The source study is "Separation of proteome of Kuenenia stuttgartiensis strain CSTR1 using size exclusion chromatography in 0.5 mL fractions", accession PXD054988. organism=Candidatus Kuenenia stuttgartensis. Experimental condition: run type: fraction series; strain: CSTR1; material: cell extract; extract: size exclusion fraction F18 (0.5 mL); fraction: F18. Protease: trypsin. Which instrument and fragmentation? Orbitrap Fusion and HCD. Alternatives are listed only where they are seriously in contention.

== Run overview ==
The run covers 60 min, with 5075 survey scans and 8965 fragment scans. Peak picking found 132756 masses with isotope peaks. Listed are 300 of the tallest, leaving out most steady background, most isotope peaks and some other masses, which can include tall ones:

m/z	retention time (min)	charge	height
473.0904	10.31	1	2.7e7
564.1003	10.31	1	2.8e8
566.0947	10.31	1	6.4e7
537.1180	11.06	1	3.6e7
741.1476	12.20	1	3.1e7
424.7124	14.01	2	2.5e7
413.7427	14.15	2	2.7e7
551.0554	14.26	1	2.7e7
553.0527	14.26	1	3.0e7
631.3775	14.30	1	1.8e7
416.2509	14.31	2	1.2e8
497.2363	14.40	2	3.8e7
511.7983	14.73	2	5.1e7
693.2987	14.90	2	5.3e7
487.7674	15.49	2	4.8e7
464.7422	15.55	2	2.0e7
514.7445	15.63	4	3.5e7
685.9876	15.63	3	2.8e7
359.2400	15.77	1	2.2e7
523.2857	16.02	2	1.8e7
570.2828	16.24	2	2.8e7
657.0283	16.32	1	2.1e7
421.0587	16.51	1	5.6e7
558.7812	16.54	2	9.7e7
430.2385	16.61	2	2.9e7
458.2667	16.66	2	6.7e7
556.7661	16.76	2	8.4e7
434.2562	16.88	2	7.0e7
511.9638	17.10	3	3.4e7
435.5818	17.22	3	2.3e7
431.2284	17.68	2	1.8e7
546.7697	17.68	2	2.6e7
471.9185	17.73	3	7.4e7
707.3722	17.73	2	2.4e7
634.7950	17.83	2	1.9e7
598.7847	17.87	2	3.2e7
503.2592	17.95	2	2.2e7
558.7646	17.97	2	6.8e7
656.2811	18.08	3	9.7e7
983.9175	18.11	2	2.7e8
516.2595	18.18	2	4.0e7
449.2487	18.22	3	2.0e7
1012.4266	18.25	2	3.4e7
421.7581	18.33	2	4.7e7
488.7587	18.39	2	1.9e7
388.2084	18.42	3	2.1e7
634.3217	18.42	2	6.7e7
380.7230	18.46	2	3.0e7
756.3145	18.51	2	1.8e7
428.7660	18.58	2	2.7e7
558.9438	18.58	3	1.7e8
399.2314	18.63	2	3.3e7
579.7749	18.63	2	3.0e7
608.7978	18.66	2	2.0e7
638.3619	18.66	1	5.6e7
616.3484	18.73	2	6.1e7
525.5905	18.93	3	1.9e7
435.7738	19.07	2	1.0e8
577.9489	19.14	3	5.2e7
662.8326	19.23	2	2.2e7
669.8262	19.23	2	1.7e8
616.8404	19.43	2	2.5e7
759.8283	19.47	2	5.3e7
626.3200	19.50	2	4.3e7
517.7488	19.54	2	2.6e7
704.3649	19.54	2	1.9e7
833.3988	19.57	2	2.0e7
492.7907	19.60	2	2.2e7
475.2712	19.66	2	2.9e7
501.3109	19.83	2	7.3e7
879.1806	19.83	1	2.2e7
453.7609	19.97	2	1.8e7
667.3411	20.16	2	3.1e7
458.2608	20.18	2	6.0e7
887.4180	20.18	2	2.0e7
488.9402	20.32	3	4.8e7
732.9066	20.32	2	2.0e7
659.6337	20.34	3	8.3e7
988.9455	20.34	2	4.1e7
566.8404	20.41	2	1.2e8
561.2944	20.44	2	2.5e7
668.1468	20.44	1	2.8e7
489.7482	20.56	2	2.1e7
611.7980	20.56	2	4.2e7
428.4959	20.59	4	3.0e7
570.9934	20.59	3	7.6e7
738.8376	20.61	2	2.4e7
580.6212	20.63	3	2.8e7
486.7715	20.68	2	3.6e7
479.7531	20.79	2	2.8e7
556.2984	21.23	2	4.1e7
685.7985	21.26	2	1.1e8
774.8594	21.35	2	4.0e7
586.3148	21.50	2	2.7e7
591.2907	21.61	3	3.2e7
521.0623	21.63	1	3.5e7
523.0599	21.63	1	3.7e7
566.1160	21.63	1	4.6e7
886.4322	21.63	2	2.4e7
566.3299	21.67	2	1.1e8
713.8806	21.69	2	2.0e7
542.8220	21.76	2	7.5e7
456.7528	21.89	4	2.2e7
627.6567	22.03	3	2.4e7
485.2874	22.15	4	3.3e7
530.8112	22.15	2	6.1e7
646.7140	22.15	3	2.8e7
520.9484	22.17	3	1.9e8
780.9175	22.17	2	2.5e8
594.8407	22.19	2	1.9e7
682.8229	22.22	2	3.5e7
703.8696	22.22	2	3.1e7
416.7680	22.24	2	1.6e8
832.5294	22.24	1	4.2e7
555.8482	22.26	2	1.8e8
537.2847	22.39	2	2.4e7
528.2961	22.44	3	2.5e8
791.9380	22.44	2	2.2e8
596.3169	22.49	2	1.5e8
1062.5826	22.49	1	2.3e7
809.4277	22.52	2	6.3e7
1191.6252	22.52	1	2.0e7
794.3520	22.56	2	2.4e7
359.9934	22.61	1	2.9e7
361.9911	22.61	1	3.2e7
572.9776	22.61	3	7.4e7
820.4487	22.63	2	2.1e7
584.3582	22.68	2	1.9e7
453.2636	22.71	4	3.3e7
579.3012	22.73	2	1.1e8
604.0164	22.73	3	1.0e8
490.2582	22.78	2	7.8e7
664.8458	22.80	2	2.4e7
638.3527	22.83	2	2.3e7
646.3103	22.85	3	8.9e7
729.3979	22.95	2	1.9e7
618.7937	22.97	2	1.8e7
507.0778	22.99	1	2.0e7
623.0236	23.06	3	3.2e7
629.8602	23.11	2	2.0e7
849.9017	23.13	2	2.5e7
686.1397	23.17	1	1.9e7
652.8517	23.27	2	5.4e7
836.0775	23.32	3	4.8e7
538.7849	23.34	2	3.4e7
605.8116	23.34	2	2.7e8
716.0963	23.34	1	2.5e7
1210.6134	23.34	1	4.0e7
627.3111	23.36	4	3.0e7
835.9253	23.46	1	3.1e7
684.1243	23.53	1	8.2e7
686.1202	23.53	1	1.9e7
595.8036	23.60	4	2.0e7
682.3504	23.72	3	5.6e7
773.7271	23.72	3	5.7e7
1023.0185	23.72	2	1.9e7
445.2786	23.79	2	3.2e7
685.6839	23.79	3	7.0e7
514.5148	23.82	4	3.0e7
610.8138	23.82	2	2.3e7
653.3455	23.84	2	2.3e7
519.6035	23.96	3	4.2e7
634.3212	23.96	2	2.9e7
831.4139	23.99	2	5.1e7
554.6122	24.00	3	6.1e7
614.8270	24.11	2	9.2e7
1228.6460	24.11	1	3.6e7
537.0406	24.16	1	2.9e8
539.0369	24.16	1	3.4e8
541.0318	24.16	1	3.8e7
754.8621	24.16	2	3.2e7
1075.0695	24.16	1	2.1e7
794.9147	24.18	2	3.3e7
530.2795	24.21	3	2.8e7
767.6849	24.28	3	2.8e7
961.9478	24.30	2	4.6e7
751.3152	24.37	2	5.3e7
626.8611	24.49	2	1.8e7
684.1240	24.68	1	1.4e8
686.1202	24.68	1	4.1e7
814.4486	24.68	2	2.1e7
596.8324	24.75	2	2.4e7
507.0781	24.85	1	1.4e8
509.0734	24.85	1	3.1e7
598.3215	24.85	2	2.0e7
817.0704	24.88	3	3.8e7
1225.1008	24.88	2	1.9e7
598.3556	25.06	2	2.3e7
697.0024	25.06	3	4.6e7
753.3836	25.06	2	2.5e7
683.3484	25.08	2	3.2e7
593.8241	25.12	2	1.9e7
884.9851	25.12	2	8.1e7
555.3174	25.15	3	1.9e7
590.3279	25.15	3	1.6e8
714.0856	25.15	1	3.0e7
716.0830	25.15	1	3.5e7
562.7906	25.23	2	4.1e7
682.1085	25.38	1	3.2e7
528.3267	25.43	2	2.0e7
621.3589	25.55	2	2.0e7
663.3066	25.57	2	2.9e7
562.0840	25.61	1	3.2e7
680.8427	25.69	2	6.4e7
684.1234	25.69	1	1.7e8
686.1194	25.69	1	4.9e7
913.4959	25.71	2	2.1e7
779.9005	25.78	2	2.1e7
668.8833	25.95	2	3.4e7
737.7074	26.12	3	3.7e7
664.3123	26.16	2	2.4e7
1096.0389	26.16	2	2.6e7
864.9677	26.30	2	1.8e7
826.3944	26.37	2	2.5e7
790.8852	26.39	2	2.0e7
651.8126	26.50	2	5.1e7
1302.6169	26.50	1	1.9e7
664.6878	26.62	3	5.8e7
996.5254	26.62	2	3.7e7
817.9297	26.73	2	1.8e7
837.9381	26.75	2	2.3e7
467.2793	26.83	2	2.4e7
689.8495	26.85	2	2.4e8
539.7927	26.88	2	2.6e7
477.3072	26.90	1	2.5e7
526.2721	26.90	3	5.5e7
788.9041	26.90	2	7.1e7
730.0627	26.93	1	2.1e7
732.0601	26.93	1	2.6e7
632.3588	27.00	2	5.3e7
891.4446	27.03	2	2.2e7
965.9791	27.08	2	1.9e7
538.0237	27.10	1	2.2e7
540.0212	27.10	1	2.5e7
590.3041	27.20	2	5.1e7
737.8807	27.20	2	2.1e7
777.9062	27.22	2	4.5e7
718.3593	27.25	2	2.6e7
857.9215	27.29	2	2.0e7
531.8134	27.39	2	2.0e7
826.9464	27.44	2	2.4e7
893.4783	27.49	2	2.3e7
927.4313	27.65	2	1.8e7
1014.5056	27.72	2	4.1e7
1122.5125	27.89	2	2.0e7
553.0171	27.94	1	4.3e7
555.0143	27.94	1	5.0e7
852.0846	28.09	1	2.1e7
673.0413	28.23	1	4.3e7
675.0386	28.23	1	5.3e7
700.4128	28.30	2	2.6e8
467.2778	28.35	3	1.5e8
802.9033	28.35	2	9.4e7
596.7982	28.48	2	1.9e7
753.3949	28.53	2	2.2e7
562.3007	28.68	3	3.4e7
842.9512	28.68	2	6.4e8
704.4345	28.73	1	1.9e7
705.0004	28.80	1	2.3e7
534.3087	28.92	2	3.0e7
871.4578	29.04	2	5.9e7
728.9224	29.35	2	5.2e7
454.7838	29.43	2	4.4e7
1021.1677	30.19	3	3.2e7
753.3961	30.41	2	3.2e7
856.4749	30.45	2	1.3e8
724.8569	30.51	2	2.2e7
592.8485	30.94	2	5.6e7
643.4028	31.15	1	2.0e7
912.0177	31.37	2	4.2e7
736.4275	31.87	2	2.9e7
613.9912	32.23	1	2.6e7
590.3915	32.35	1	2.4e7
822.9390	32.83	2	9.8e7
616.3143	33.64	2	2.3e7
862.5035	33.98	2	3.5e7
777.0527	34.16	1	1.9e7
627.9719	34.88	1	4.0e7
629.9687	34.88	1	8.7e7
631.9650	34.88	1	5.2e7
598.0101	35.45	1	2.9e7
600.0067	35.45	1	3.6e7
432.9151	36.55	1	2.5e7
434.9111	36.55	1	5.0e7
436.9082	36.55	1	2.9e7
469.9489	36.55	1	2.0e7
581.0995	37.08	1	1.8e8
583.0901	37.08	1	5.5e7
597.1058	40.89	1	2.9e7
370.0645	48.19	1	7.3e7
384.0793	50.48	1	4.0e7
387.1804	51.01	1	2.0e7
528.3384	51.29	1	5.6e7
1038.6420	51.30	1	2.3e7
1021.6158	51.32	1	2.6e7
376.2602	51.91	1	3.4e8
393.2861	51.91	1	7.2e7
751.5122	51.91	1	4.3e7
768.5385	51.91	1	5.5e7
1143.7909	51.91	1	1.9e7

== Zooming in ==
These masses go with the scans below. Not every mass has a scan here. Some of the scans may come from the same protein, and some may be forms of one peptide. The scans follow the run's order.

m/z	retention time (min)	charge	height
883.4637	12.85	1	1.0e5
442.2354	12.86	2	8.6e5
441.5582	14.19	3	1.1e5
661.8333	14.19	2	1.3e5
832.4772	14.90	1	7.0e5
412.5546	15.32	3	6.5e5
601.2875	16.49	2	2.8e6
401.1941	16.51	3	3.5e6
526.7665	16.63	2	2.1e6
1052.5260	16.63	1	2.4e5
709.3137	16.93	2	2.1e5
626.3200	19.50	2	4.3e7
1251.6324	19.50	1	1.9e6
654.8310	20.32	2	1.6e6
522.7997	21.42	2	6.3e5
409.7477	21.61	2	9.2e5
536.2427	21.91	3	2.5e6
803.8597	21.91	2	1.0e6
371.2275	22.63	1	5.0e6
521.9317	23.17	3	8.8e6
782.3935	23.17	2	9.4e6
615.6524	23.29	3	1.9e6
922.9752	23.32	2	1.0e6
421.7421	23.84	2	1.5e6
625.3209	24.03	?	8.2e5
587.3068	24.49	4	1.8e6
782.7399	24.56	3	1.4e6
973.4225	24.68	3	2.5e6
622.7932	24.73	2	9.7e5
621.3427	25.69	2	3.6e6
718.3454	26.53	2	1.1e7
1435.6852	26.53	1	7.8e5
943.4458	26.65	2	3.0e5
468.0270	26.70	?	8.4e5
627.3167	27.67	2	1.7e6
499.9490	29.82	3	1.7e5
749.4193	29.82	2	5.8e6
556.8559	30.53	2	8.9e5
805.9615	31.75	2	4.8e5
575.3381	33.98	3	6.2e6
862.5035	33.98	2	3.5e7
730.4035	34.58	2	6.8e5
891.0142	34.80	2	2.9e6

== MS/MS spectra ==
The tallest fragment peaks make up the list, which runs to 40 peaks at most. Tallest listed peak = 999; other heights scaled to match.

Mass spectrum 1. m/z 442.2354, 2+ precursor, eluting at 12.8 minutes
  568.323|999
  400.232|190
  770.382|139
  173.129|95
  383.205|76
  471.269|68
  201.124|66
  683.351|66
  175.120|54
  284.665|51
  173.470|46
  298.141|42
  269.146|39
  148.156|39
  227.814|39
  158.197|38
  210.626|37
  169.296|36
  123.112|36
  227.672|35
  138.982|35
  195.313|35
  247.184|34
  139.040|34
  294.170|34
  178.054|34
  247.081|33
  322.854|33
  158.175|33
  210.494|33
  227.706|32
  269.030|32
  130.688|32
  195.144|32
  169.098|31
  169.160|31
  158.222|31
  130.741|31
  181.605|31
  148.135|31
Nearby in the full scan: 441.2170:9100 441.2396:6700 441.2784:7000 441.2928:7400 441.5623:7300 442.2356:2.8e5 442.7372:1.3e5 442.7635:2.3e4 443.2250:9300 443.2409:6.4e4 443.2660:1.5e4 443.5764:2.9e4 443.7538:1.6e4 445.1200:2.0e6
Best match: ISDPAPQR 99%
Assignments: {"169.098": "int PA", "173.129": "a2", "175.120": "y1", "201.124": "b2", "284.665": "y5^2", "298.141": "b3-H2O", "383.205": "y3-NH3", "400.232": "y3", "471.269": "y4", "568.323": "y5", "683.351": "y6", "770.382": "y7"}

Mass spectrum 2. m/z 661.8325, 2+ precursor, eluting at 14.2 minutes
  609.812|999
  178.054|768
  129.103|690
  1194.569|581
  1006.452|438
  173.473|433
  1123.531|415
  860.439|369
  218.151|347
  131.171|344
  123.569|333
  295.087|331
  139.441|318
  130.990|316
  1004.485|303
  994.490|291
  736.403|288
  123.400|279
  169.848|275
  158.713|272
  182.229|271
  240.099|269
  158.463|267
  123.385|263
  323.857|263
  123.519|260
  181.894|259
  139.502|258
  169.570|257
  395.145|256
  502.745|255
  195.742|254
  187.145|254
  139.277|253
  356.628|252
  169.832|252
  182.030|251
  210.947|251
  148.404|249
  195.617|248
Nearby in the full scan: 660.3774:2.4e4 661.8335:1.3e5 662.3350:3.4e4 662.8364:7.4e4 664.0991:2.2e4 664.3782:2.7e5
Best match: KAEEEGYAQVAK 99%
Assignments: {"129.103": "y1-H2O", "218.151": "y2", "736.403": "y7", "994.490": "y9", "1006.452": "b9", "1123.531": "y10", "1194.569": "y11"}

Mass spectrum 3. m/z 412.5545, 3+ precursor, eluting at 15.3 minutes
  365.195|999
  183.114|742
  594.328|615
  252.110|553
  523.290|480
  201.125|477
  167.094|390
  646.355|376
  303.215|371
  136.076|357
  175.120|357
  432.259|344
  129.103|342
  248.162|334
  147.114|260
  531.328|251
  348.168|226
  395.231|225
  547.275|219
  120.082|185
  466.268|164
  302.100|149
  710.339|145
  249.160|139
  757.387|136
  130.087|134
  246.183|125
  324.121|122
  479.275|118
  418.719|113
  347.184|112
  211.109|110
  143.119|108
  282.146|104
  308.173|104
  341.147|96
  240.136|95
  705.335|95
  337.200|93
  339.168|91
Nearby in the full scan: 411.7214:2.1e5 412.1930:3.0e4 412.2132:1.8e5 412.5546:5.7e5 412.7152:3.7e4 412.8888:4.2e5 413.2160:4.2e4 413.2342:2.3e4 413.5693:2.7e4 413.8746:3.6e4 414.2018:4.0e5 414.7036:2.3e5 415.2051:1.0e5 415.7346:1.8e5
Best match: [Carbamidomethyl]-HGIPQDVEKR 35% or H[Carbamidomethyl]GIPQDVEKR 35% or another sequence or form 30%
Localization is not certain.
Assignments for the first candidate: {"167.094": "a1", "175.120": "y1", "252.110": "b2", "303.215": "y2", "337.200": "a3", "341.147": "int PQD", "347.184": "b3-H2O", "365.195": "b3", "432.259": "y3", "531.328": "y4", "646.355": "y5", "705.335": "b6", "757.387": "y6-NH3"}

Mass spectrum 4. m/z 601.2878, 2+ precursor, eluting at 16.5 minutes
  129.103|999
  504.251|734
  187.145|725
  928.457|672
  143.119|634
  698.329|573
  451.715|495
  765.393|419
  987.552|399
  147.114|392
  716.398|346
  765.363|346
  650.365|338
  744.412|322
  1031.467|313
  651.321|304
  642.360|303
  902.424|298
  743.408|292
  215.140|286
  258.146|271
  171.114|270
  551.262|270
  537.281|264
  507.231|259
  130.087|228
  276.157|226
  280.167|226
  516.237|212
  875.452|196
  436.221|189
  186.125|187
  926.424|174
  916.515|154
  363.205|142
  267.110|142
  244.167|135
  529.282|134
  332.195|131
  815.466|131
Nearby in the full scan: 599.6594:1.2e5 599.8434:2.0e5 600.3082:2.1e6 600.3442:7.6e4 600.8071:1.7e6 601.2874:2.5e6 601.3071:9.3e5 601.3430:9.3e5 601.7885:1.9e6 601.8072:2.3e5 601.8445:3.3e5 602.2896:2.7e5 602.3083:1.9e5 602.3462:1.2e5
Best match: AVEHNFPMEK 99%
Assignments: {"129.103": "y1-H2O", "130.087": "y1-NH3", "143.119": "a2", "147.114": "y1", "171.114": "b2", "258.146": "y2-H2O", "267.110": "int EH", "276.157": "y2", "451.715": "y7^2", "504.251": "y4", "507.231": "y8-H2O^2", "516.237": "y8^2", "551.262": "b5", "651.321": "y5", "698.329": "b6", "765.363": "y6", "902.424": "y7", "926.424": "b8", "1031.467": "y8"}
Likely also present: TIATVTATAQPK (2+, m/z 601.34): b2 215.140, y2 244.167, y7 716.398, y8 815.466, y9 916.515, y10 987.552

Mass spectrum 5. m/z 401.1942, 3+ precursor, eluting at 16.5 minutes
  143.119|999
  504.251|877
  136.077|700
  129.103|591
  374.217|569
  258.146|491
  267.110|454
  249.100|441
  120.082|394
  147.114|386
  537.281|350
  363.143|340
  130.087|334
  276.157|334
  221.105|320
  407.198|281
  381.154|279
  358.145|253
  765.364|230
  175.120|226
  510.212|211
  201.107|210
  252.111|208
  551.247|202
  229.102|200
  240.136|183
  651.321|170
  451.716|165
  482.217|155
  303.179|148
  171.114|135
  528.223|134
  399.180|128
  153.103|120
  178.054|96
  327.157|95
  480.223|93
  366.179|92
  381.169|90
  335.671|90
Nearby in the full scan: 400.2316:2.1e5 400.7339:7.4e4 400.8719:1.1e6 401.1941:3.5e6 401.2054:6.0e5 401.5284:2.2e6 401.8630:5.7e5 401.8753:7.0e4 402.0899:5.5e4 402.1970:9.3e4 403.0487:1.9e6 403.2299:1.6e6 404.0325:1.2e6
The same neutral mass as scan 4, at another charge and at about the same time. Recurring here: that scan's b2, y1, y2, y4, y5, y6 and y7^2.
Best match: AVEHNFPMEK 99%
Assignments: {"120.082": "imm. F", "129.103": "y1-H2O", "130.087": "y1-NH3", "143.119": "a2", "147.114": "y1", "153.103": "b2-H2O", "171.114": "b2", "201.107": "int PM-CO", "229.102": "int PM", "249.100": "int EH-H2O", "252.111": "int HN", "258.146": "y2-H2O", "267.110": "int EH", "276.157": "y2", "358.145": "int PME", "363.143": "int EHN-H2O", "366.179": "int VEH", "381.154": "int EHN", "399.180": "int HNF", "407.198": "y3", "451.716": "y7^2", "480.223": "int VEHN", "504.251": "y4", "528.223": "int EHNF", "651.321": "y5", "765.364": "y6"}

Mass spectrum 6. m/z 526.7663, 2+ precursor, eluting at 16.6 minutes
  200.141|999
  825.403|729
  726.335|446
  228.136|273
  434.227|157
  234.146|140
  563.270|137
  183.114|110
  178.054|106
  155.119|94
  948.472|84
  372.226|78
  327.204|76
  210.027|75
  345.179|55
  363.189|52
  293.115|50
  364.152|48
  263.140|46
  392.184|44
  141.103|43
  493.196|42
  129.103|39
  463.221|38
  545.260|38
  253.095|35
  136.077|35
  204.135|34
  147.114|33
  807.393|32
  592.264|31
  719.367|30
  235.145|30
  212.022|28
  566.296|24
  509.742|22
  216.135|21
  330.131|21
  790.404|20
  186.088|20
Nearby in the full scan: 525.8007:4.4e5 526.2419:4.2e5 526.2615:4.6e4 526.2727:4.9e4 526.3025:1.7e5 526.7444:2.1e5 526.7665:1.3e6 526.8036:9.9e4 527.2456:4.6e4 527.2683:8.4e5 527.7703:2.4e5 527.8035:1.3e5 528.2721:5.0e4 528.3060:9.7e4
Best match: NIVYEAESK 99%
Assignments: {"129.103": "y1-H2O", "136.077": "imm. Y", "147.114": "y1", "200.141": "a2", "216.135": "y2-H2O", "228.136": "b2", "234.146": "y2", "235.145": "int VY-CO", "263.140": "int VY", "293.115": "int YE", "327.204": "b3", "330.131": "int EAE", "345.179": "y3-H2O", "363.189": "y3", "364.152": "int YEA", "392.184": "int VYE", "434.227": "y4", "463.221": "int VYEA", "493.196": "int YEAE", "545.260": "y5-H2O", "563.270": "y5", "726.335": "y6", "807.393": "y7-H2O", "825.403": "y7"}

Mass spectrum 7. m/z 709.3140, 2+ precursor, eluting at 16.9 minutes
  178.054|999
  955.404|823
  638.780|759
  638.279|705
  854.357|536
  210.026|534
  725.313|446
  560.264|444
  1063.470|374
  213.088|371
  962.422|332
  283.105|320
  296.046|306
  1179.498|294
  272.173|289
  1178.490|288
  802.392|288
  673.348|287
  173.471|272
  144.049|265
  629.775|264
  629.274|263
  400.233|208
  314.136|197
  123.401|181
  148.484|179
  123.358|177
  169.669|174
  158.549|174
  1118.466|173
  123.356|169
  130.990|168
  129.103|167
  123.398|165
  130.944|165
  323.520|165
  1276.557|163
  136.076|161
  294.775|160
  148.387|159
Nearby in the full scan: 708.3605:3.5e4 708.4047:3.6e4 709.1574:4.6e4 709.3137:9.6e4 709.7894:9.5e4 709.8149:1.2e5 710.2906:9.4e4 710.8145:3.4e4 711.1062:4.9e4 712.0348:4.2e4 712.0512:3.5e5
Best match: AAPDTC[Carbamidomethyl]EIC[Carbamidomethyl]GAPR 99%
Assignments: {"272.173": "y2", "314.136": "int PDT", "400.233": "y4", "560.264": "y5", "629.274": "y11-H2O^2", "629.775": "y11-H2O^2 M+1", "638.279": "y11^2", "638.780": "y11^2 M+1", "673.348": "y6", "802.392": "y7", "962.422": "y8", "1063.470": "y9", "1178.490": "y10", "1179.498": "y10 M+1"}

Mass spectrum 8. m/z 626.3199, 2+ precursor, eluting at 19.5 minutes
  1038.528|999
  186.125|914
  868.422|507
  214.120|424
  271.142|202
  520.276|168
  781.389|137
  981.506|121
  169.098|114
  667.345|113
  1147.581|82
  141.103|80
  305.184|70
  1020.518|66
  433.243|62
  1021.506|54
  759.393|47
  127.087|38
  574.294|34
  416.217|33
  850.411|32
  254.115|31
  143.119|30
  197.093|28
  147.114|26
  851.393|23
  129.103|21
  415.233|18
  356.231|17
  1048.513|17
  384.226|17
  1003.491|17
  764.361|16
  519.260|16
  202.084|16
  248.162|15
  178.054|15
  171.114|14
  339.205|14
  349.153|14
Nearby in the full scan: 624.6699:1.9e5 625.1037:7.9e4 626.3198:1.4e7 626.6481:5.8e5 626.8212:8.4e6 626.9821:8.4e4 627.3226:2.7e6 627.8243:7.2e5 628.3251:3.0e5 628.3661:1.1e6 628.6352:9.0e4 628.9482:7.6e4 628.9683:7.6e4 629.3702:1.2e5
Best match: NVGLSNFSQGTK 99%
Assignments: {"129.103": "y1-H2O", "143.119": "int GL-CO", "147.114": "y1", "171.114": "int GL", "186.125": "a2", "197.093": "b2-NH3", "202.084": "int SN", "214.120": "b2", "248.162": "y2", "254.115": "b3-NH3", "271.142": "b3", "305.184": "y3", "349.153": "int SNF", "356.231": "a4", "384.226": "b4", "415.233": "y4-H2O", "416.217": "y4-NH3", "433.243": "y4", "520.276": "y5", "667.345": "y6", "764.361": "y7-NH3", "781.389": "y7", "850.411": "y8-H2O", "851.393": "y8-NH3", "868.422": "y8", "981.506": "y9", "1020.518": "y10-H2O", "1021.506": "y10-NH3", "1038.528": "y10"}

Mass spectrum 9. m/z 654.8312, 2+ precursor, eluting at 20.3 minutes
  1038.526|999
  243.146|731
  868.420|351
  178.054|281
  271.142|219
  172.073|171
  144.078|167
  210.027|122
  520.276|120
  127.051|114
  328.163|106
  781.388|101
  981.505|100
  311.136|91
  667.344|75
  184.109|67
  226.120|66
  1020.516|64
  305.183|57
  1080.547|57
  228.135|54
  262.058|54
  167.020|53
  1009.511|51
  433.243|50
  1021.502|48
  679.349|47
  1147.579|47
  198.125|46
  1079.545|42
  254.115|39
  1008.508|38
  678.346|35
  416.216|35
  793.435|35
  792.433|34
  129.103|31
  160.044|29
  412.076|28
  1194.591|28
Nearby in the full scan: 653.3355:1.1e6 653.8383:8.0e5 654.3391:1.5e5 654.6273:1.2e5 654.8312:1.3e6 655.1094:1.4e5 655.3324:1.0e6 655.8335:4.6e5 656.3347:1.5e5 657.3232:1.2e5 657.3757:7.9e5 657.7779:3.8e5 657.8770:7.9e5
Compared with scan 8, the neutral mass is about 57.02 Da heavier. Recurring here: that scan's y3, y4, y5, y6, y7, y8, y9 and y10. Moved by the same mass: scan 8's b2 to 271.142, b3 to 328.163.
Best match: [Carbamidomethyl]-NVGLSNFSQGTK 60% or another sequence or form 40%
Assignments: {"129.103": "y1-H2O", "144.078": "a1", "172.073": "b1", "243.146": "a2", "254.115": "b2-NH3", "271.142": "b2", "305.183": "y3", "311.136": "b3-NH3", "328.163": "b3", "416.216": "y4-NH3", "433.243": "y4", "520.276": "y5", "667.344": "y6", "781.388": "y7", "868.420": "y8", "981.505": "y9", "1020.516": "y10-H2O", "1021.502": "y10-NH3", "1038.526": "y10"}

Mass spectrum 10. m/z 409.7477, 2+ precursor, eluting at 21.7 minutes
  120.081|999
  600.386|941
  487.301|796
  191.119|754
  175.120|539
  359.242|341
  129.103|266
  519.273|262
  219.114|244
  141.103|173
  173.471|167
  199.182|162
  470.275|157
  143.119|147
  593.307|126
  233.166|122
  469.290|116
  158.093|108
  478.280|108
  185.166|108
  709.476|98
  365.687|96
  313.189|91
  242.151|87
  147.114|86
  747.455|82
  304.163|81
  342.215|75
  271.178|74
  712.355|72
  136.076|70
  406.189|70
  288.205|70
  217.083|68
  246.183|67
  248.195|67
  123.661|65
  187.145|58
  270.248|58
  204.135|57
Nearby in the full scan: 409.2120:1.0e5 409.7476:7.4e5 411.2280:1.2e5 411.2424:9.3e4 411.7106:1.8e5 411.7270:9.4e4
Best match: AFIQALR 95%
Assignments: {"120.081": "imm. F", "158.093": "y1-NH3", "175.120": "y1", "191.119": "a2", "219.114": "b2", "242.151": "int IQ", "271.178": "y2-NH3", "288.205": "y2", "313.189": "int IQA", "342.215": "y3-NH3", "359.242": "y3", "469.290": "y4-H2O", "470.275": "y4-NH3", "487.301": "y4", "600.386": "y5", "747.455": "y6"}

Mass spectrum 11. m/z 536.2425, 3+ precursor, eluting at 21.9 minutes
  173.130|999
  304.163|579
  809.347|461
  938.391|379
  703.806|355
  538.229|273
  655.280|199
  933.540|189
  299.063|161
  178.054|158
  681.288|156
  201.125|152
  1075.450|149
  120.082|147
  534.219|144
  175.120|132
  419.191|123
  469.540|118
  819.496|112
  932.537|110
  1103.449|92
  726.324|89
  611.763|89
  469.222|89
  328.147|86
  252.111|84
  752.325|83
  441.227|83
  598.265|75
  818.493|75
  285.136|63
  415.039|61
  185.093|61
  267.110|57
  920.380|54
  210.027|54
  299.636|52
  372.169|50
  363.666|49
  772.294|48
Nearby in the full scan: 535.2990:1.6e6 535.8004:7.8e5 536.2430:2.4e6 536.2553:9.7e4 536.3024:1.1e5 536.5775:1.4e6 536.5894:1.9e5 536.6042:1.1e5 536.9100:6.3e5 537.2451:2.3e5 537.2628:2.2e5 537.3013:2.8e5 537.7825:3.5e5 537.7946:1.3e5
Best match: SLPSFHEGAFDDER 99%
Assignments: {"120.082": "imm. F", "173.130": "a2", "175.120": "y1", "185.093": "int PS", "201.125": "b2", "267.110": "int HE", "285.136": "int FH", "304.163": "y2", "372.169": "int SFH", "419.191": "y3", "469.222": "int PSFH", "469.540": "y12^3", "534.219": "y4", "538.229": "y9^2", "598.265": "int PSFHE", "611.763": "y10^2", "655.280": "y11^2", "681.288": "y5", "703.806": "y12^2", "752.325": "y6", "809.347": "y7", "920.380": "y8-H2O", "938.391": "y8", "1075.450": "y9"}

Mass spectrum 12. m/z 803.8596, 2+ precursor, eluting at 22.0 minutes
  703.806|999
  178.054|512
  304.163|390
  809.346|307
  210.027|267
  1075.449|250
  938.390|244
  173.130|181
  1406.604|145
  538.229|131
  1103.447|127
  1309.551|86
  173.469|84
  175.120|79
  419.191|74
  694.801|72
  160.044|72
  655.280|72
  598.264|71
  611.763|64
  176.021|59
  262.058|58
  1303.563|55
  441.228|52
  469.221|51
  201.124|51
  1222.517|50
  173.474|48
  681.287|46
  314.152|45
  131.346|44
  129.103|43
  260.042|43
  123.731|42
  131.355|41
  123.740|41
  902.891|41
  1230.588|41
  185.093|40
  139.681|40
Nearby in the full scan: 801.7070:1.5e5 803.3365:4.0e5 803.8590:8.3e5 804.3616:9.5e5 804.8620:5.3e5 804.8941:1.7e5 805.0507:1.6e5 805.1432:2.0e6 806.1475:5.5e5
Same neutral mass as scan 11, in a different charge state and at about the same time. Recurring here: scan 11's y5, y7, y8, y9, y9^2, y10^2, y11^2 and y12^2.
Best match: SLPSFHEGAFDDER 99%
Assignments: {"173.130": "a2", "175.120": "y1", "185.093": "int PS", "201.124": "b2", "304.163": "y2", "419.191": "y3", "469.221": "int PSFH", "538.229": "y9^2", "598.264": "int PSFHE", "611.763": "y10^2", "655.280": "y11^2", "681.287": "y5", "694.801": "y12-H2O^2", "703.806": "y12^2", "809.346": "y7", "938.390": "y8", "1075.449": "y9", "1222.517": "y10", "1303.563": "b12", "1309.551": "y11", "1406.604": "y12"}

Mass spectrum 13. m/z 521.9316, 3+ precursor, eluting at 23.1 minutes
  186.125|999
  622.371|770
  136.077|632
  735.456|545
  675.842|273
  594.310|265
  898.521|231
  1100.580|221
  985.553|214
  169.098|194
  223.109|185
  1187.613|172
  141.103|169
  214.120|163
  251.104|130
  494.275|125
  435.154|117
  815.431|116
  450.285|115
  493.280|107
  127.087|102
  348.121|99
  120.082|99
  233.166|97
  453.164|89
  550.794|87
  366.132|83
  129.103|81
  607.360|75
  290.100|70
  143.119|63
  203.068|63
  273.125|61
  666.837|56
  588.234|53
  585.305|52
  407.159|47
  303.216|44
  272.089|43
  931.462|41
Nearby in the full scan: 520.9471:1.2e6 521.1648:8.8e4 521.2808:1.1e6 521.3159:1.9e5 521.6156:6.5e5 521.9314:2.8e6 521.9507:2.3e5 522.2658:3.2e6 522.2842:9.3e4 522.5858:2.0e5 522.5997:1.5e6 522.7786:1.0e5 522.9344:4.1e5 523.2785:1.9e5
Best match: NVYSDSYLTAFRK 99%
Assignments: {"120.082": "imm. F", "129.103": "y1-H2O", "136.077": "imm. Y", "186.125": "a2", "203.068": "int SD", "214.120": "b2", "223.109": "int YS-CO", "251.104": "int YS", "272.089": "int SDS-H2O", "290.100": "int SDS", "303.216": "y2", "348.121": "int YSD-H2O", "366.132": "int YSD", "450.285": "y3", "453.164": "int YSDS", "493.280": "y8^2", "550.794": "y9^2", "585.305": "y10-H2O^2", "594.310": "y10^2", "622.371": "y5", "666.837": "y11-H2O^2", "675.842": "y11^2", "735.456": "y6", "898.521": "y7", "985.553": "y8", "1100.580": "y9", "1187.613": "y10"}

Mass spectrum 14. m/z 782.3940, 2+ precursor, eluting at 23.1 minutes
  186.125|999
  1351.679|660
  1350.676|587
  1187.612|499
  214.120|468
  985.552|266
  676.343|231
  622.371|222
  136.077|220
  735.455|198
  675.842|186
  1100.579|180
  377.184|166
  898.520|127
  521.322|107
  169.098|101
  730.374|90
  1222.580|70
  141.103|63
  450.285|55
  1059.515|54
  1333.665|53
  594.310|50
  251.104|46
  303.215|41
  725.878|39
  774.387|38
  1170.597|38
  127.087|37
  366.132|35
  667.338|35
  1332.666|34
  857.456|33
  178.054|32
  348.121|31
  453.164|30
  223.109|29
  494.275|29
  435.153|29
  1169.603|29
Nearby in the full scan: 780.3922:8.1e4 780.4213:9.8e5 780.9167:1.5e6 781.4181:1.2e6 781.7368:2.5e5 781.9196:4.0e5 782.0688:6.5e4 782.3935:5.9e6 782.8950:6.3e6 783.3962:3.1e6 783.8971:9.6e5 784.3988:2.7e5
Same neutral mass as scan 13, at another charge and at about the same time. The peaks in common include scan 13's y5, y6, y7, y8, y9, y10, y10^2 and y11^2.
Best match: NVYSDSYLTAFRK 99%
Assignments: {"136.077": "imm. Y", "186.125": "a2", "214.120": "b2", "223.109": "int YS-CO", "251.104": "int YS", "303.215": "y2", "348.121": "int YSD-H2O", "366.132": "int YSD", "377.184": "b3", "450.285": "y3", "453.164": "int YSDS", "521.322": "y4", "594.310": "y10^2", "622.371": "y5", "675.842": "y11^2", "676.343": "y11^2 M+1", "735.455": "y6", "898.520": "y7", "985.552": "y8", "1100.579": "y9", "1169.603": "y10-H2O", "1170.597": "y10-H2O M+1", "1187.612": "y10", "1332.666": "y11-H2O", "1333.665": "y11-H2O M+1", "1350.676": "y11", "1351.679": "y11 M+1"}

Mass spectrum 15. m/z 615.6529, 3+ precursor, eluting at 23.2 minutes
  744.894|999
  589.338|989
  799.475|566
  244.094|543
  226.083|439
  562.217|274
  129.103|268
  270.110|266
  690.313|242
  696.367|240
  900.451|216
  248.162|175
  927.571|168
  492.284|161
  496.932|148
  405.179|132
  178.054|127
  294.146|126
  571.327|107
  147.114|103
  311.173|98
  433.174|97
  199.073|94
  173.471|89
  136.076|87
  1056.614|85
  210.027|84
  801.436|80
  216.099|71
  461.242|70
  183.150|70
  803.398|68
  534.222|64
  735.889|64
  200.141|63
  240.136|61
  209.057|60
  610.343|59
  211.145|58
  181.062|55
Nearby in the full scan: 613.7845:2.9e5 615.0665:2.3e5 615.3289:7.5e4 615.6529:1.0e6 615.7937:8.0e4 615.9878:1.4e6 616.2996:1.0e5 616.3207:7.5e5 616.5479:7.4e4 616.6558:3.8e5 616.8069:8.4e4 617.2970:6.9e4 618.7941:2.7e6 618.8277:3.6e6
Best match: ENLPGDYEKPLPPFTK 99%
Assignments: {"129.103": "y1-H2O", "136.076": "imm. Y", "147.114": "y1", "183.150": "int LP-CO", "211.145": "int LP", "216.099": "a2", "226.083": "b2-H2O", "244.094": "b2", "248.162": "y2", "270.110": "int PGD", "433.174": "int PGDY", "492.284": "y4", "496.932": "y13^3", "562.217": "int PGDYE", "571.327": "y5-H2O", "589.338": "y5", "610.343": "y10^2", "690.313": "int PGDYEK", "696.367": "y12^2", "735.889": "y13-H2O^2", "744.894": "y13^2", "799.475": "y7", "801.436": "y14^2", "927.571": "y8", "1056.614": "y9"}

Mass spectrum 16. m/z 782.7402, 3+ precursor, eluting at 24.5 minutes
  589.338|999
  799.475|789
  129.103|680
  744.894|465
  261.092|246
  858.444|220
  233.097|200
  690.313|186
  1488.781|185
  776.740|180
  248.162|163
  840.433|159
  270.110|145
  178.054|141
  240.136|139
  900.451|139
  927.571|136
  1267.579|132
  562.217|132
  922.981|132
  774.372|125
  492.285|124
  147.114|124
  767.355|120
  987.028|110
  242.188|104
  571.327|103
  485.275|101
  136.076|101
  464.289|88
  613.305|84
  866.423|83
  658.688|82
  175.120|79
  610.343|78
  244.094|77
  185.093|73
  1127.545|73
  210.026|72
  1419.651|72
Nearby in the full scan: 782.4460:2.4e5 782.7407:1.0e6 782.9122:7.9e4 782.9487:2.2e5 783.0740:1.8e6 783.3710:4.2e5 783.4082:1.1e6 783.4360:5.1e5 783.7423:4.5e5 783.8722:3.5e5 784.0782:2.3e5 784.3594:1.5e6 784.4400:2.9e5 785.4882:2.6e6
Against scan 15, the neutral mass is about 501.26 Da heavier. Recurring here: scan 15's y1, y2, y4, y5, y7, y8, y10^2 and y13^2.
Best match: EMLKENLPGDYEKPLPPFTK 99%
Assignments: {"129.103": "y1-H2O", "136.076": "imm. Y", "147.114": "y1", "233.097": "a2", "242.188": "int LK", "244.094": "int EN", "248.162": "y2", "261.092": "b2", "270.110": "int PGD", "464.289": "y8^2", "485.275": "int LKEN", "492.285": "y4", "562.217": "int PGDYE", "571.327": "y5-H2O", "589.338": "y5", "610.343": "y10^2", "613.305": "b5-H2O", "690.313": "int PGDYEK", "744.894": "y13^2", "774.372": "b13^2", "776.740": "parent-H2O^3", "799.475": "y7", "840.433": "b7-H2O", "858.444": "b7", "922.981": "y16^2", "927.571": "y8", "987.028": "y17^2", "1127.545": "b10", "1419.651": "b12", "1488.781": "y13"}

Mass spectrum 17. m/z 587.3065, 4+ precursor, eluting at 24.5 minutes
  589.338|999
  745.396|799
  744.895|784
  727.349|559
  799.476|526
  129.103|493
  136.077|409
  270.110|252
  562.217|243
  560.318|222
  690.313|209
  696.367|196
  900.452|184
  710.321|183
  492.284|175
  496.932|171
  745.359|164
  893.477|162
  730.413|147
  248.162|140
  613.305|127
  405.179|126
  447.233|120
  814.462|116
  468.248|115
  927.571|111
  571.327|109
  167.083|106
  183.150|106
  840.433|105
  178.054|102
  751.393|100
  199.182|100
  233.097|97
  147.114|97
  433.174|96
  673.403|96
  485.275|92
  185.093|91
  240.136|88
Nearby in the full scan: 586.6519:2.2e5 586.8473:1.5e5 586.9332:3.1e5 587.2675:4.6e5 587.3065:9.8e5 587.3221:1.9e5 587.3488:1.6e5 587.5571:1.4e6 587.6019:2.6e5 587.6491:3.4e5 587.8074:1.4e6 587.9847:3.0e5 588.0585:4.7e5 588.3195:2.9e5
Same neutral mass as scan 16, at another charge and at about the same time. Recurring here: scan 16's y1, y2, y4, y5, y7, y8 and y13^2.
Best match: EMLKENLPGDYEKPLPPFTK 90%
Assignments: {"129.103": "y1-H2O", "136.077": "imm. Y", "147.114": "y1", "233.097": "a2", "248.162": "y2", "270.110": "int PGD", "433.174": "int PGDY", "485.275": "int LKEN", "492.284": "y4", "496.932": "y13^3", "562.217": "int PGDYE", "571.327": "y5-H2O", "589.338": "y5", "613.305": "b5-H2O", "690.313": "int PGDYEK", "696.367": "y12^2", "727.349": "b6-H2O", "744.895": "y13^2", "745.359": "b6", "745.396": "y13^2 M+1", "799.476": "y7", "840.433": "b7-H2O", "927.571": "y8"}

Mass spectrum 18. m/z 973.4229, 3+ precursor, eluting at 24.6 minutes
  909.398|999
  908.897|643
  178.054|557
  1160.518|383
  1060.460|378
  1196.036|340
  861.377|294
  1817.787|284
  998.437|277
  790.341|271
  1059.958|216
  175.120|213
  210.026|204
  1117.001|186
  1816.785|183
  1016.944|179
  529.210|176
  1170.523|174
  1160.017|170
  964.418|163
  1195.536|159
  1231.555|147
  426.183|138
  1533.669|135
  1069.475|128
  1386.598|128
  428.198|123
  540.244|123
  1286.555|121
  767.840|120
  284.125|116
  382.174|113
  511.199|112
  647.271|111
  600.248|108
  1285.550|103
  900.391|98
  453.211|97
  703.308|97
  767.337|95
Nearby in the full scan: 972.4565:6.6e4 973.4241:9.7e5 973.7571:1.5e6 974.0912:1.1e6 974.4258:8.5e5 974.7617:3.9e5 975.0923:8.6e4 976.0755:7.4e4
Best match: GDGPMAASLSSQPADFTDTAHASYYSDR 98%
Assignments: {"175.120": "y1", "284.125": "int PAD", "511.199": "b6-H2O", "529.210": "b6", "540.244": "y4", "600.248": "b7", "647.271": "int PADFTD", "703.308": "y5", "767.337": "y13^2", "767.840": "y13^2 M+1", "790.341": "y6", "861.377": "y7", "900.391": "y16-NH3^2", "908.897": "y16^2", "909.398": "y16^2 M+1", "964.418": "y17-NH3^2", "998.437": "y8", "1059.958": "y19^2", "1060.460": "y19^2 M+1", "1069.475": "y9", "1160.017": "y21^2", "1160.518": "y21^2 M+1", "1170.523": "y10", "1195.536": "y22^2", "1196.036": "y22^2 M+1", "1285.550": "y11", "1286.555": "y11 M+1", "1386.598": "y12", "1533.669": "y13", "1816.785": "y16", "1817.787": "y16 M+1"}

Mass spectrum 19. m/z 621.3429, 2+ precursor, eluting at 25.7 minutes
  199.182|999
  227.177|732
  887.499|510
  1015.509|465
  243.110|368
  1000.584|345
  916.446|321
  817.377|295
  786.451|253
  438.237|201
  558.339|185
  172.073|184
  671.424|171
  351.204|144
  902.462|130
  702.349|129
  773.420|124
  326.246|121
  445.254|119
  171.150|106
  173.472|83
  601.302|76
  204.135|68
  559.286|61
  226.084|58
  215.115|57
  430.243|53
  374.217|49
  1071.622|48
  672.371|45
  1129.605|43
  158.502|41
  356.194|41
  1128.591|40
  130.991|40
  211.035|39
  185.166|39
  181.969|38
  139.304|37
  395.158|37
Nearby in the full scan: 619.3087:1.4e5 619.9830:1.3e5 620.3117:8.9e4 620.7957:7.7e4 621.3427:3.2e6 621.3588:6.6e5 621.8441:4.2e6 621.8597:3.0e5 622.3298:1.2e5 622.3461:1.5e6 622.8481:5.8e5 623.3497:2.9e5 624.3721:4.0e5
Best match: IIVVDTYSFGK 99%
Assignments: {"199.182": "a2", "204.135": "y2", "227.177": "b2", "326.246": "b3", "351.204": "y3", "438.237": "y4", "601.302": "y5", "702.349": "y6", "786.451": "b7-H2O", "817.377": "y7", "916.446": "y8", "1015.509": "y9", "1128.591": "y10", "1129.605": "y10 M+1"}
Likely also present: NGALTDIIAAGAR (2+, m/z 621.84): b2 172.073, b3 243.110, b4 356.194, y4 374.217, y5 445.254, y6 558.339, y7 671.424, y9 887.499, y10 1000.584, y11 1071.622

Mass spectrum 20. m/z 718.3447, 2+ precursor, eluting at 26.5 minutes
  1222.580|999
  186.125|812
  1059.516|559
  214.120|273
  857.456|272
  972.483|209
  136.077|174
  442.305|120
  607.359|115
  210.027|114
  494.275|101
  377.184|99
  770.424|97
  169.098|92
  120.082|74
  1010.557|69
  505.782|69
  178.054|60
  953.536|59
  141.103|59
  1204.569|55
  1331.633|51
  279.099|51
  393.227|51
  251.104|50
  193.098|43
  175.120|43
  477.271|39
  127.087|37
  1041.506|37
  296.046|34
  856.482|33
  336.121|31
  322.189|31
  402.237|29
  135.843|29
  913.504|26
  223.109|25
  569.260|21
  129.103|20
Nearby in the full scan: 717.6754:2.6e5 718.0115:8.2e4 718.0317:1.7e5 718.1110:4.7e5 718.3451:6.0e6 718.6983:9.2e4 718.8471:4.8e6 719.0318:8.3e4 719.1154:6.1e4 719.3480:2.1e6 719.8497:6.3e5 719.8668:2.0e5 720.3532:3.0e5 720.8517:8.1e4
Relative to scan 13, this peptide measures about 128.10 Da lighter. The peaks in common include scan 13's b2. Moved by the same mass: scan 13's y2 to 175.120 (y1 here), y3 to 322.189 (y2 here), y5 to 494.275 (y4 here), y6 to 607.359 (y5 here), y7 to 770.424 (y6 here).
Best match: NVYSDSYLTAFR 99%
Assignments: {"120.082": "imm. F", "136.077": "imm. Y", "175.120": "y1", "186.125": "a2", "214.120": "b2", "223.109": "int YS-CO", "251.104": "int YS", "322.189": "y2", "377.184": "b3", "393.227": "y3", "494.275": "y4", "607.359": "y5", "770.424": "y6", "857.456": "y7", "972.483": "y8", "1041.506": "y9-H2O", "1059.516": "y9", "1204.569": "y10-H2O", "1222.580": "y10"}

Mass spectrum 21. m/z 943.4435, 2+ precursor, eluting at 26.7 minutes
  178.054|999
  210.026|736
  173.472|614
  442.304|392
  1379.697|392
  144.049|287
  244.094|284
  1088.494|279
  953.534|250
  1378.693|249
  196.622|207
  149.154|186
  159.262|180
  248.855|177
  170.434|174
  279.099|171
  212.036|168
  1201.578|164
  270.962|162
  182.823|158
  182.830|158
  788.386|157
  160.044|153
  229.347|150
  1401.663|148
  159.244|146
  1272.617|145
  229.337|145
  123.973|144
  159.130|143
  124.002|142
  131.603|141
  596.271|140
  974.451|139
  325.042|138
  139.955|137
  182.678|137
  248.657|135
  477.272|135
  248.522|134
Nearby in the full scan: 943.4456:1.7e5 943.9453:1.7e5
Best match: ENIQEAINGETYEFTK 90%
Assignments: {"244.094": "b2", "596.271": "b5-H2O", "788.386": "y6", "974.451": "y8", "1088.494": "y9", "1201.578": "y10", "1272.617": "y11", "1401.663": "y12"}

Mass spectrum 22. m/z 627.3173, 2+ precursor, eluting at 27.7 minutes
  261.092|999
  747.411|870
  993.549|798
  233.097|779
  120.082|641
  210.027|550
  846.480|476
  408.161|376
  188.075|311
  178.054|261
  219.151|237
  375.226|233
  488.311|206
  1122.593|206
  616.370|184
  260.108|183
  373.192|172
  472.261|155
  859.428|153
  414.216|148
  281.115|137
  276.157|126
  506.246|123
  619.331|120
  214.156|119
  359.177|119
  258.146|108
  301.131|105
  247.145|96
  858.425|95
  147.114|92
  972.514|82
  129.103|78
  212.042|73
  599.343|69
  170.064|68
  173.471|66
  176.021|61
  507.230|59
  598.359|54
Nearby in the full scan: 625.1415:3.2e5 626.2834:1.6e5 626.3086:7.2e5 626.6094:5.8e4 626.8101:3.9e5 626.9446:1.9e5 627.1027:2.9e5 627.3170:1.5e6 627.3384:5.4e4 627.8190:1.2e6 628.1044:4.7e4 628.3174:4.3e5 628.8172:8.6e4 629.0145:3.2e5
Best match: MEFVMQIVEK 99%
Assignments: {"120.082": "imm. F", "129.103": "y1-H2O", "147.114": "y1", "219.151": "int FV-CO", "233.097": "a2", "247.145": "int FV", "258.146": "y2-H2O", "260.108": "int MQ", "261.092": "b2", "276.157": "y2", "359.177": "int VMQ", "373.192": "int MQI", "375.226": "y3", "408.161": "b3", "472.261": "int VMQI", "488.311": "y4", "506.246": "int FVMQ", "507.230": "b4", "598.359": "y5-H2O", "599.343": "y5-NH3", "616.370": "y5", "747.411": "y6", "846.480": "y7", "993.549": "y8", "1122.593": "y9"}

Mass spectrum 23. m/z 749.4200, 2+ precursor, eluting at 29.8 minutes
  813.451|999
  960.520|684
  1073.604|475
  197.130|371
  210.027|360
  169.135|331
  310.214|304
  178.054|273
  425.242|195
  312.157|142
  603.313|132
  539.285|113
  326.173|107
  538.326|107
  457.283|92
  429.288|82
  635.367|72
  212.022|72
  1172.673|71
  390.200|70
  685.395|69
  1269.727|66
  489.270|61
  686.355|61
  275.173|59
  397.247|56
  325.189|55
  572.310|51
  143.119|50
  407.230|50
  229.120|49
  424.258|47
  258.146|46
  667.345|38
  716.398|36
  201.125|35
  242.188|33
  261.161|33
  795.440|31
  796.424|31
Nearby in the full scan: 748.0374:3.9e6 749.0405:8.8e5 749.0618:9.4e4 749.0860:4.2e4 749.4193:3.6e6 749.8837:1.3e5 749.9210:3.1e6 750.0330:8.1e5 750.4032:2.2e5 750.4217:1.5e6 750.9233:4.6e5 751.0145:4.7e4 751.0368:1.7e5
Best match: IDPVLFPINVDQK 99%
Assignments: {"169.135": "int PV-CO", "197.130": "int PV", "201.125": "a2", "229.120": "b2", "258.146": "y2-NH3", "261.161": "int LF", "275.173": "y2", "310.214": "int PVL", "312.157": "int DPV", "325.189": "int PIN", "326.173": "b3", "390.200": "y3", "397.247": "a4", "407.230": "y7^2", "424.258": "int PINV", "425.242": "b4", "457.283": "int PVLF", "489.270": "y4", "538.326": "b5", "539.285": "int PINVD", "603.313": "y5", "635.367": "y11^2", "667.345": "int PINVDQ", "685.395": "b6", "716.398": "y6", "795.440": "y7-H2O", "796.424": "y7-NH3", "813.451": "y7", "960.520": "y8", "1073.604": "y9", "1172.673": "y10", "1269.727": "y11"}

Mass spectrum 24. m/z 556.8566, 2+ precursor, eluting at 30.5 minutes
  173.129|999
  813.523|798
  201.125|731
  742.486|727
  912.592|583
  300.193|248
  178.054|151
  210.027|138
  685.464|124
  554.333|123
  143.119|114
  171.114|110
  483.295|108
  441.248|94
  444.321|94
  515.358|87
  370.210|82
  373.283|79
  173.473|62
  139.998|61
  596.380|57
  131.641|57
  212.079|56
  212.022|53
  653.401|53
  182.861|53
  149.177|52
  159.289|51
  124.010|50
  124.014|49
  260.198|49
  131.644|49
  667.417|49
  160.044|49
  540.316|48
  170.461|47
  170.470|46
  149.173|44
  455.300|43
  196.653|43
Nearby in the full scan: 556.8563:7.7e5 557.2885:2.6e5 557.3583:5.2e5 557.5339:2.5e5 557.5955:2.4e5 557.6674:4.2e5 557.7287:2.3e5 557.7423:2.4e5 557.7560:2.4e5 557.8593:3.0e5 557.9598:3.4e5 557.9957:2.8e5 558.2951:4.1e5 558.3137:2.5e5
Best match: SIVAGGLAALLK 99%
Assignments: {"143.119": "int VA-CO", "171.114": "int VA", "173.129": "a2", "201.125": "b2", "260.198": "y2", "300.193": "b3", "373.283": "y3", "444.321": "y4", "515.358": "y5", "685.464": "y7", "742.486": "y8", "813.523": "y9", "912.592": "y10"}

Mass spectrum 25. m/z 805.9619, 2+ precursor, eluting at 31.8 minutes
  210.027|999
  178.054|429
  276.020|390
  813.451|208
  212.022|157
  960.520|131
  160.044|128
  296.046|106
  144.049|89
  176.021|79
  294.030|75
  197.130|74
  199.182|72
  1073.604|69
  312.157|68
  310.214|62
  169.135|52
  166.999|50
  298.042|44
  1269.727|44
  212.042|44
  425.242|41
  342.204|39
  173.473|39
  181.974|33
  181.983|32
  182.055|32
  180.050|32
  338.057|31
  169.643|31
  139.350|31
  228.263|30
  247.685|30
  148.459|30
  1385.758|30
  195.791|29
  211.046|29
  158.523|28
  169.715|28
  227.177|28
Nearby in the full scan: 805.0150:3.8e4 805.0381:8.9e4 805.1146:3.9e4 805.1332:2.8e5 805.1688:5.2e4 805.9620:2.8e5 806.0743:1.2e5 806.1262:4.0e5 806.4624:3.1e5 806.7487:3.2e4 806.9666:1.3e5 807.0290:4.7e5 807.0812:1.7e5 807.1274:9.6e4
Compared with scan 23, this peptide measures about 113.08 Da heavier. Shared peaks include that scan's y7, y8, y9 and y11. Moved by the same mass: scan 23's b2 to 342.204 (b3 here).
Best match: LIDPVLFPINVDQK 80% or another sequence or form 20%
Assignments: {"199.182": "a2", "227.177": "b2", "342.204": "b3", "813.451": "y7", "960.520": "y8", "1073.604": "y9", "1269.727": "y11"}

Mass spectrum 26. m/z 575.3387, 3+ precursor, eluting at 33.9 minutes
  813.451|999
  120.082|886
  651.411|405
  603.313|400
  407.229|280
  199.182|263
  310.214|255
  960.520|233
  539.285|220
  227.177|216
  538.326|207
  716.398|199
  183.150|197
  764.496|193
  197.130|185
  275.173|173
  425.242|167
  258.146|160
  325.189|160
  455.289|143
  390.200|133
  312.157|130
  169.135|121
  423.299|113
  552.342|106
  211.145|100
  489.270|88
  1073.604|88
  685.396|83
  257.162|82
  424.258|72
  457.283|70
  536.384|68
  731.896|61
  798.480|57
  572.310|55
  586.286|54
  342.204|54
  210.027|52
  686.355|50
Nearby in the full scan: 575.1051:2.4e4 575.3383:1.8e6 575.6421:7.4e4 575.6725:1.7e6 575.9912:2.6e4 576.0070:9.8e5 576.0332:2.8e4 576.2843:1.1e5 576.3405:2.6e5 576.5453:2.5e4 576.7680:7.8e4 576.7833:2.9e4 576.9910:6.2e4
Against scan 23, the neutral mass is about 226.17 Da heavier. Shared peaks include scan 23's y3, y4, y5, y6, y7, y7^2, y8 and y9. Moved by the same mass: scan 23's b2 to 455.289 (b4 here), b3 to 552.342 (b5 here), b4 to 651.411 (b6 here), b5 to 764.496 (b7 here).
Best match: ILIDPVLFPINVDQK 99%
Assignments: {"120.082": "imm. F", "169.135": "int PV-CO", "183.150": "int PI-CO", "197.130": "int PV", "199.182": "a2", "211.145": "int PI", "227.177": "b2", "257.162": "y2-H2O", "258.146": "y2-NH3", "275.173": "y2", "310.214": "int PVL", "312.157": "int DPV", "325.189": "int PIN", "342.204": "int LID", "390.200": "y3", "407.229": "y7^2", "424.258": "int PINV", "425.242": "int IDPV", "455.289": "b4", "457.283": "int PVLF", "489.270": "y4", "539.285": "int PINVD", "552.342": "b5", "586.286": "y5-NH3", "603.313": "y5", "651.411": "b6", "716.398": "y6", "764.496": "b7", "813.451": "y7", "960.520": "y8", "1073.604": "y9"}

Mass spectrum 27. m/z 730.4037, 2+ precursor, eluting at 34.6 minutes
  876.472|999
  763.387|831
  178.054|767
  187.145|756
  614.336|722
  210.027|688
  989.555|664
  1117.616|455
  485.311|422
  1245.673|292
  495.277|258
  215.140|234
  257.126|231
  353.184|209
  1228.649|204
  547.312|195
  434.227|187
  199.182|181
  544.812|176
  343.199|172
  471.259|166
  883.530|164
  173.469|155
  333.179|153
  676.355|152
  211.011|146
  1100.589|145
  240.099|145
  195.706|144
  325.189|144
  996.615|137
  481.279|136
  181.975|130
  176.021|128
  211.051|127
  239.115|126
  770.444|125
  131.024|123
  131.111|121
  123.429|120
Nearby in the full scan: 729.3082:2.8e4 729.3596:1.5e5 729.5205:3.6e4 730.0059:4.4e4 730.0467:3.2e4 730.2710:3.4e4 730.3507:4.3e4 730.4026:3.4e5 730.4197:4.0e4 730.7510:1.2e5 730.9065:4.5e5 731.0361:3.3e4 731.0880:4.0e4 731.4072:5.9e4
Best match: TIQQIISELTGEK 99%
Assignments: {"187.145": "a2", "215.140": "b2", "257.126": "int QQ", "325.189": "b3-H2O", "333.179": "y3", "343.199": "b3", "434.227": "y4", "471.259": "b4", "495.277": "y9^2", "547.312": "y5", "614.336": "y11-H2O^2", "676.355": "y6", "763.387": "y7", "876.472": "y8", "989.555": "y9", "1100.589": "y10-NH3", "1117.616": "y10", "1228.649": "y11-NH3", "1245.673": "y11"}

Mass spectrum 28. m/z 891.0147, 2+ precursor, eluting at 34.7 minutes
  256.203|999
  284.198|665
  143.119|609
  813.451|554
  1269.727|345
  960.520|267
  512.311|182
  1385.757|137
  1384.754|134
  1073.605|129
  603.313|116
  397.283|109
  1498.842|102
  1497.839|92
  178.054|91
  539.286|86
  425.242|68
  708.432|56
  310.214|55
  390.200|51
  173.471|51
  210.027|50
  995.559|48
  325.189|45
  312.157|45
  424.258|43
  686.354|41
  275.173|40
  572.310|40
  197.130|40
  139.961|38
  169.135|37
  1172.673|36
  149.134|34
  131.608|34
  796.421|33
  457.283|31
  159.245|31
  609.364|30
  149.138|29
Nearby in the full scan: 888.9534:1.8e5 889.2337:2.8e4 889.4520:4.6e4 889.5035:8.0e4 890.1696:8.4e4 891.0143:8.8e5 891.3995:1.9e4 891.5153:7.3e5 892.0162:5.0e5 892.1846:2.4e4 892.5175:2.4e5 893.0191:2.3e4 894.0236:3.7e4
Relative to scan 26, the neutral mass is about 57.02 Da heavier. Shared peaks include scan 26's y2, y3, y5, y7, y8 and y9. Moved by the same mass: that scan's b2 to 284.198, b4 to 512.311, b5 to 609.364, b6 to 708.432.
Best match: [Carbamidomethyl]-ILIDPVLFPINVDQK 70% or another sequence or form 30%
Assignments: {"143.119": "a1", "169.135": "int PV-CO", "197.130": "int PV", "256.203": "a2", "275.173": "y2", "284.198": "b2", "310.214": "int PVL", "312.157": "int DPV", "325.189": "int PIN", "390.200": "y3", "397.283": "b3", "424.258": "int PINV", "425.242": "int IDPV", "457.283": "int PVLF", "512.311": "b4", "539.286": "int PINVD", "603.313": "y5", "609.364": "b5", "708.432": "b6", "796.421": "y7-NH3", "813.451": "y7", "960.520": "y8", "1073.605": "y9", "1172.673": "y10", "1269.727": "y11", "1384.754": "y12", "1385.757": "y12 M+1", "1497.839": "y13", "1498.842": "y13 M+1"}

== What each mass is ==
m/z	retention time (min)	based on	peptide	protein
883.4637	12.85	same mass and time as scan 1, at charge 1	ISDPAPQR	acsE
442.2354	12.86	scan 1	ISDPAPQR	acsE
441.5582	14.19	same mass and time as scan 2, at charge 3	KAEEEGYAQVAK	Rubrerythrin (A0A2C9CI92)
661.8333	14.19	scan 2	KAEEEGYAQVAK	Rubrerythrin (A0A2C9CI92)
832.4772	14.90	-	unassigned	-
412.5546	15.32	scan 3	[Carbamidomethyl]-HGIPQDVEKR (only a guess)	acsE, if the peptide is right
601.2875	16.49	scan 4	AVEHNFPMEK	acsE
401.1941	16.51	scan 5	AVEHNFPMEK	acsE
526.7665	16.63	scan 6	NIVYEAESK	speE
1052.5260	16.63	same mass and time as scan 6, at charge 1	NIVYEAESK	speE
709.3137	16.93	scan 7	AAPDTC[Carbamidomethyl]EIC[Carbamidomethyl]GAPR	Rubrerythrin (A0A2C9CI92)
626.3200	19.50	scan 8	NVGLSNFSQGTK	acsE
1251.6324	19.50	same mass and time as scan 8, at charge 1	NVGLSNFSQGTK	acsE
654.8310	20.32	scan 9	[Carbamidomethyl]-NVGLSNFSQGTK (uncertain)	acsE, if the peptide is right
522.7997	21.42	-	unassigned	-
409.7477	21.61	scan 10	AFIQALR	Cytochrome c domain-containing protein (A0A6G7GTE2)
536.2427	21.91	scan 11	SLPSFHEGAFDDER	speE
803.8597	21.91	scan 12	SLPSFHEGAFDDER	speE
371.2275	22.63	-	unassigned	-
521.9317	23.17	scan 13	NVYSDSYLTAFRK	acsE
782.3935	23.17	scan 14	NVYSDSYLTAFRK	acsE
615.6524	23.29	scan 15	ENLPGDYEKPLPPFTK	Cytochrome c domain-containing protein (A0A6G7GTE2)
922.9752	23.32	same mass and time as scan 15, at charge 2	ENLPGDYEKPLPPFTK	Cytochrome c domain-containing protein (A0A6G7GTE2)
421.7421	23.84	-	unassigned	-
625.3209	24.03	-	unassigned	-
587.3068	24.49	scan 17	EMLKENLPGDYEKPLPPFTK	Cytochrome c domain-containing protein (A0A6G7GTE2)
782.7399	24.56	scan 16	EMLKENLPGDYEKPLPPFTK	Cytochrome c domain-containing protein (A0A6G7GTE2)
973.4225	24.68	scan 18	GDGPMAASLSSQPADFTDTAHASYYSDR	Cytochrome c domain-containing protein (A0A6G7GTE2)
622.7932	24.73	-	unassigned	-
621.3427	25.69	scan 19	IIVVDTYSFGK	speE
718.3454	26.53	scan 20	NVYSDSYLTAFR	acsE
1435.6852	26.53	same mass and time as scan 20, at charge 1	NVYSDSYLTAFR	acsE
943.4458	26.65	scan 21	ENIQEAINGETYEFTK	Rubrerythrin (A0A2C9CI92)
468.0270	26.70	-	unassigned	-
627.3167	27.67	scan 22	MEFVMQIVEK	acsE
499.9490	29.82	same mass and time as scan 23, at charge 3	IDPVLFPINVDQK	acsE
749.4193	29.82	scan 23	IDPVLFPINVDQK	acsE
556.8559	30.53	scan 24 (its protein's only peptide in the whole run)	SIVAGGLAALLK	bioD (rests on one peptide)
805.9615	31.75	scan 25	LIDPVLFPINVDQK (uncertain)	acsE, if the peptide is right
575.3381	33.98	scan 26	ILIDPVLFPINVDQK	acsE
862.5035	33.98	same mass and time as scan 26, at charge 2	ILIDPVLFPINVDQK	acsE
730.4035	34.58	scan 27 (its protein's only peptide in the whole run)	TIQQIISELTGEK	hao (rests on one peptide)
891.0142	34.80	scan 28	[Carbamidomethyl]-ILIDPVLFPINVDQK (uncertain)	acsE, if the peptide is right

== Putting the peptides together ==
- Scans 1, 4, 5, 8, 13, 14, 20, 22, 23 and 26: 8 peptides of 5-methyltetrahydrofolate:corrinoid/iron-sulfur protein co-methyltransferase (acsE, Q1PYX7, Kuenenia stuttgartiensis). These scans cover residues 137-171, 186-205 and 249-261 of its 261 residues. Scans 3, 9, 25 and 28 may belong here too.
- Scans 2, 7 and 21: 3 peptides of Rubrerythrin (KsCSTR_42750, A0A2C9CI92, Kuenenia stuttgartiensis). These scans cover residues 27-38, 66-81 and 144-156 of its 163 residues.
- Scans 6, 11, 12 and 19: 3 peptides of Polyamine aminopropyltransferase (speE, Q1PW20, Kuenenia stuttgartiensis). These scans cover residues 25-33, 37-47 and 122-135 of its 313 residues.
- Scans 10, 15, 16, 17 and 18: 4 peptides of Cytochrome c domain-containing protein (KsCSTR_31800, A0A6G7GTE2, Kuenenia stuttgartiensis). These scans cover residues 73-92, 116-143 and 175-181 of its 261 residues.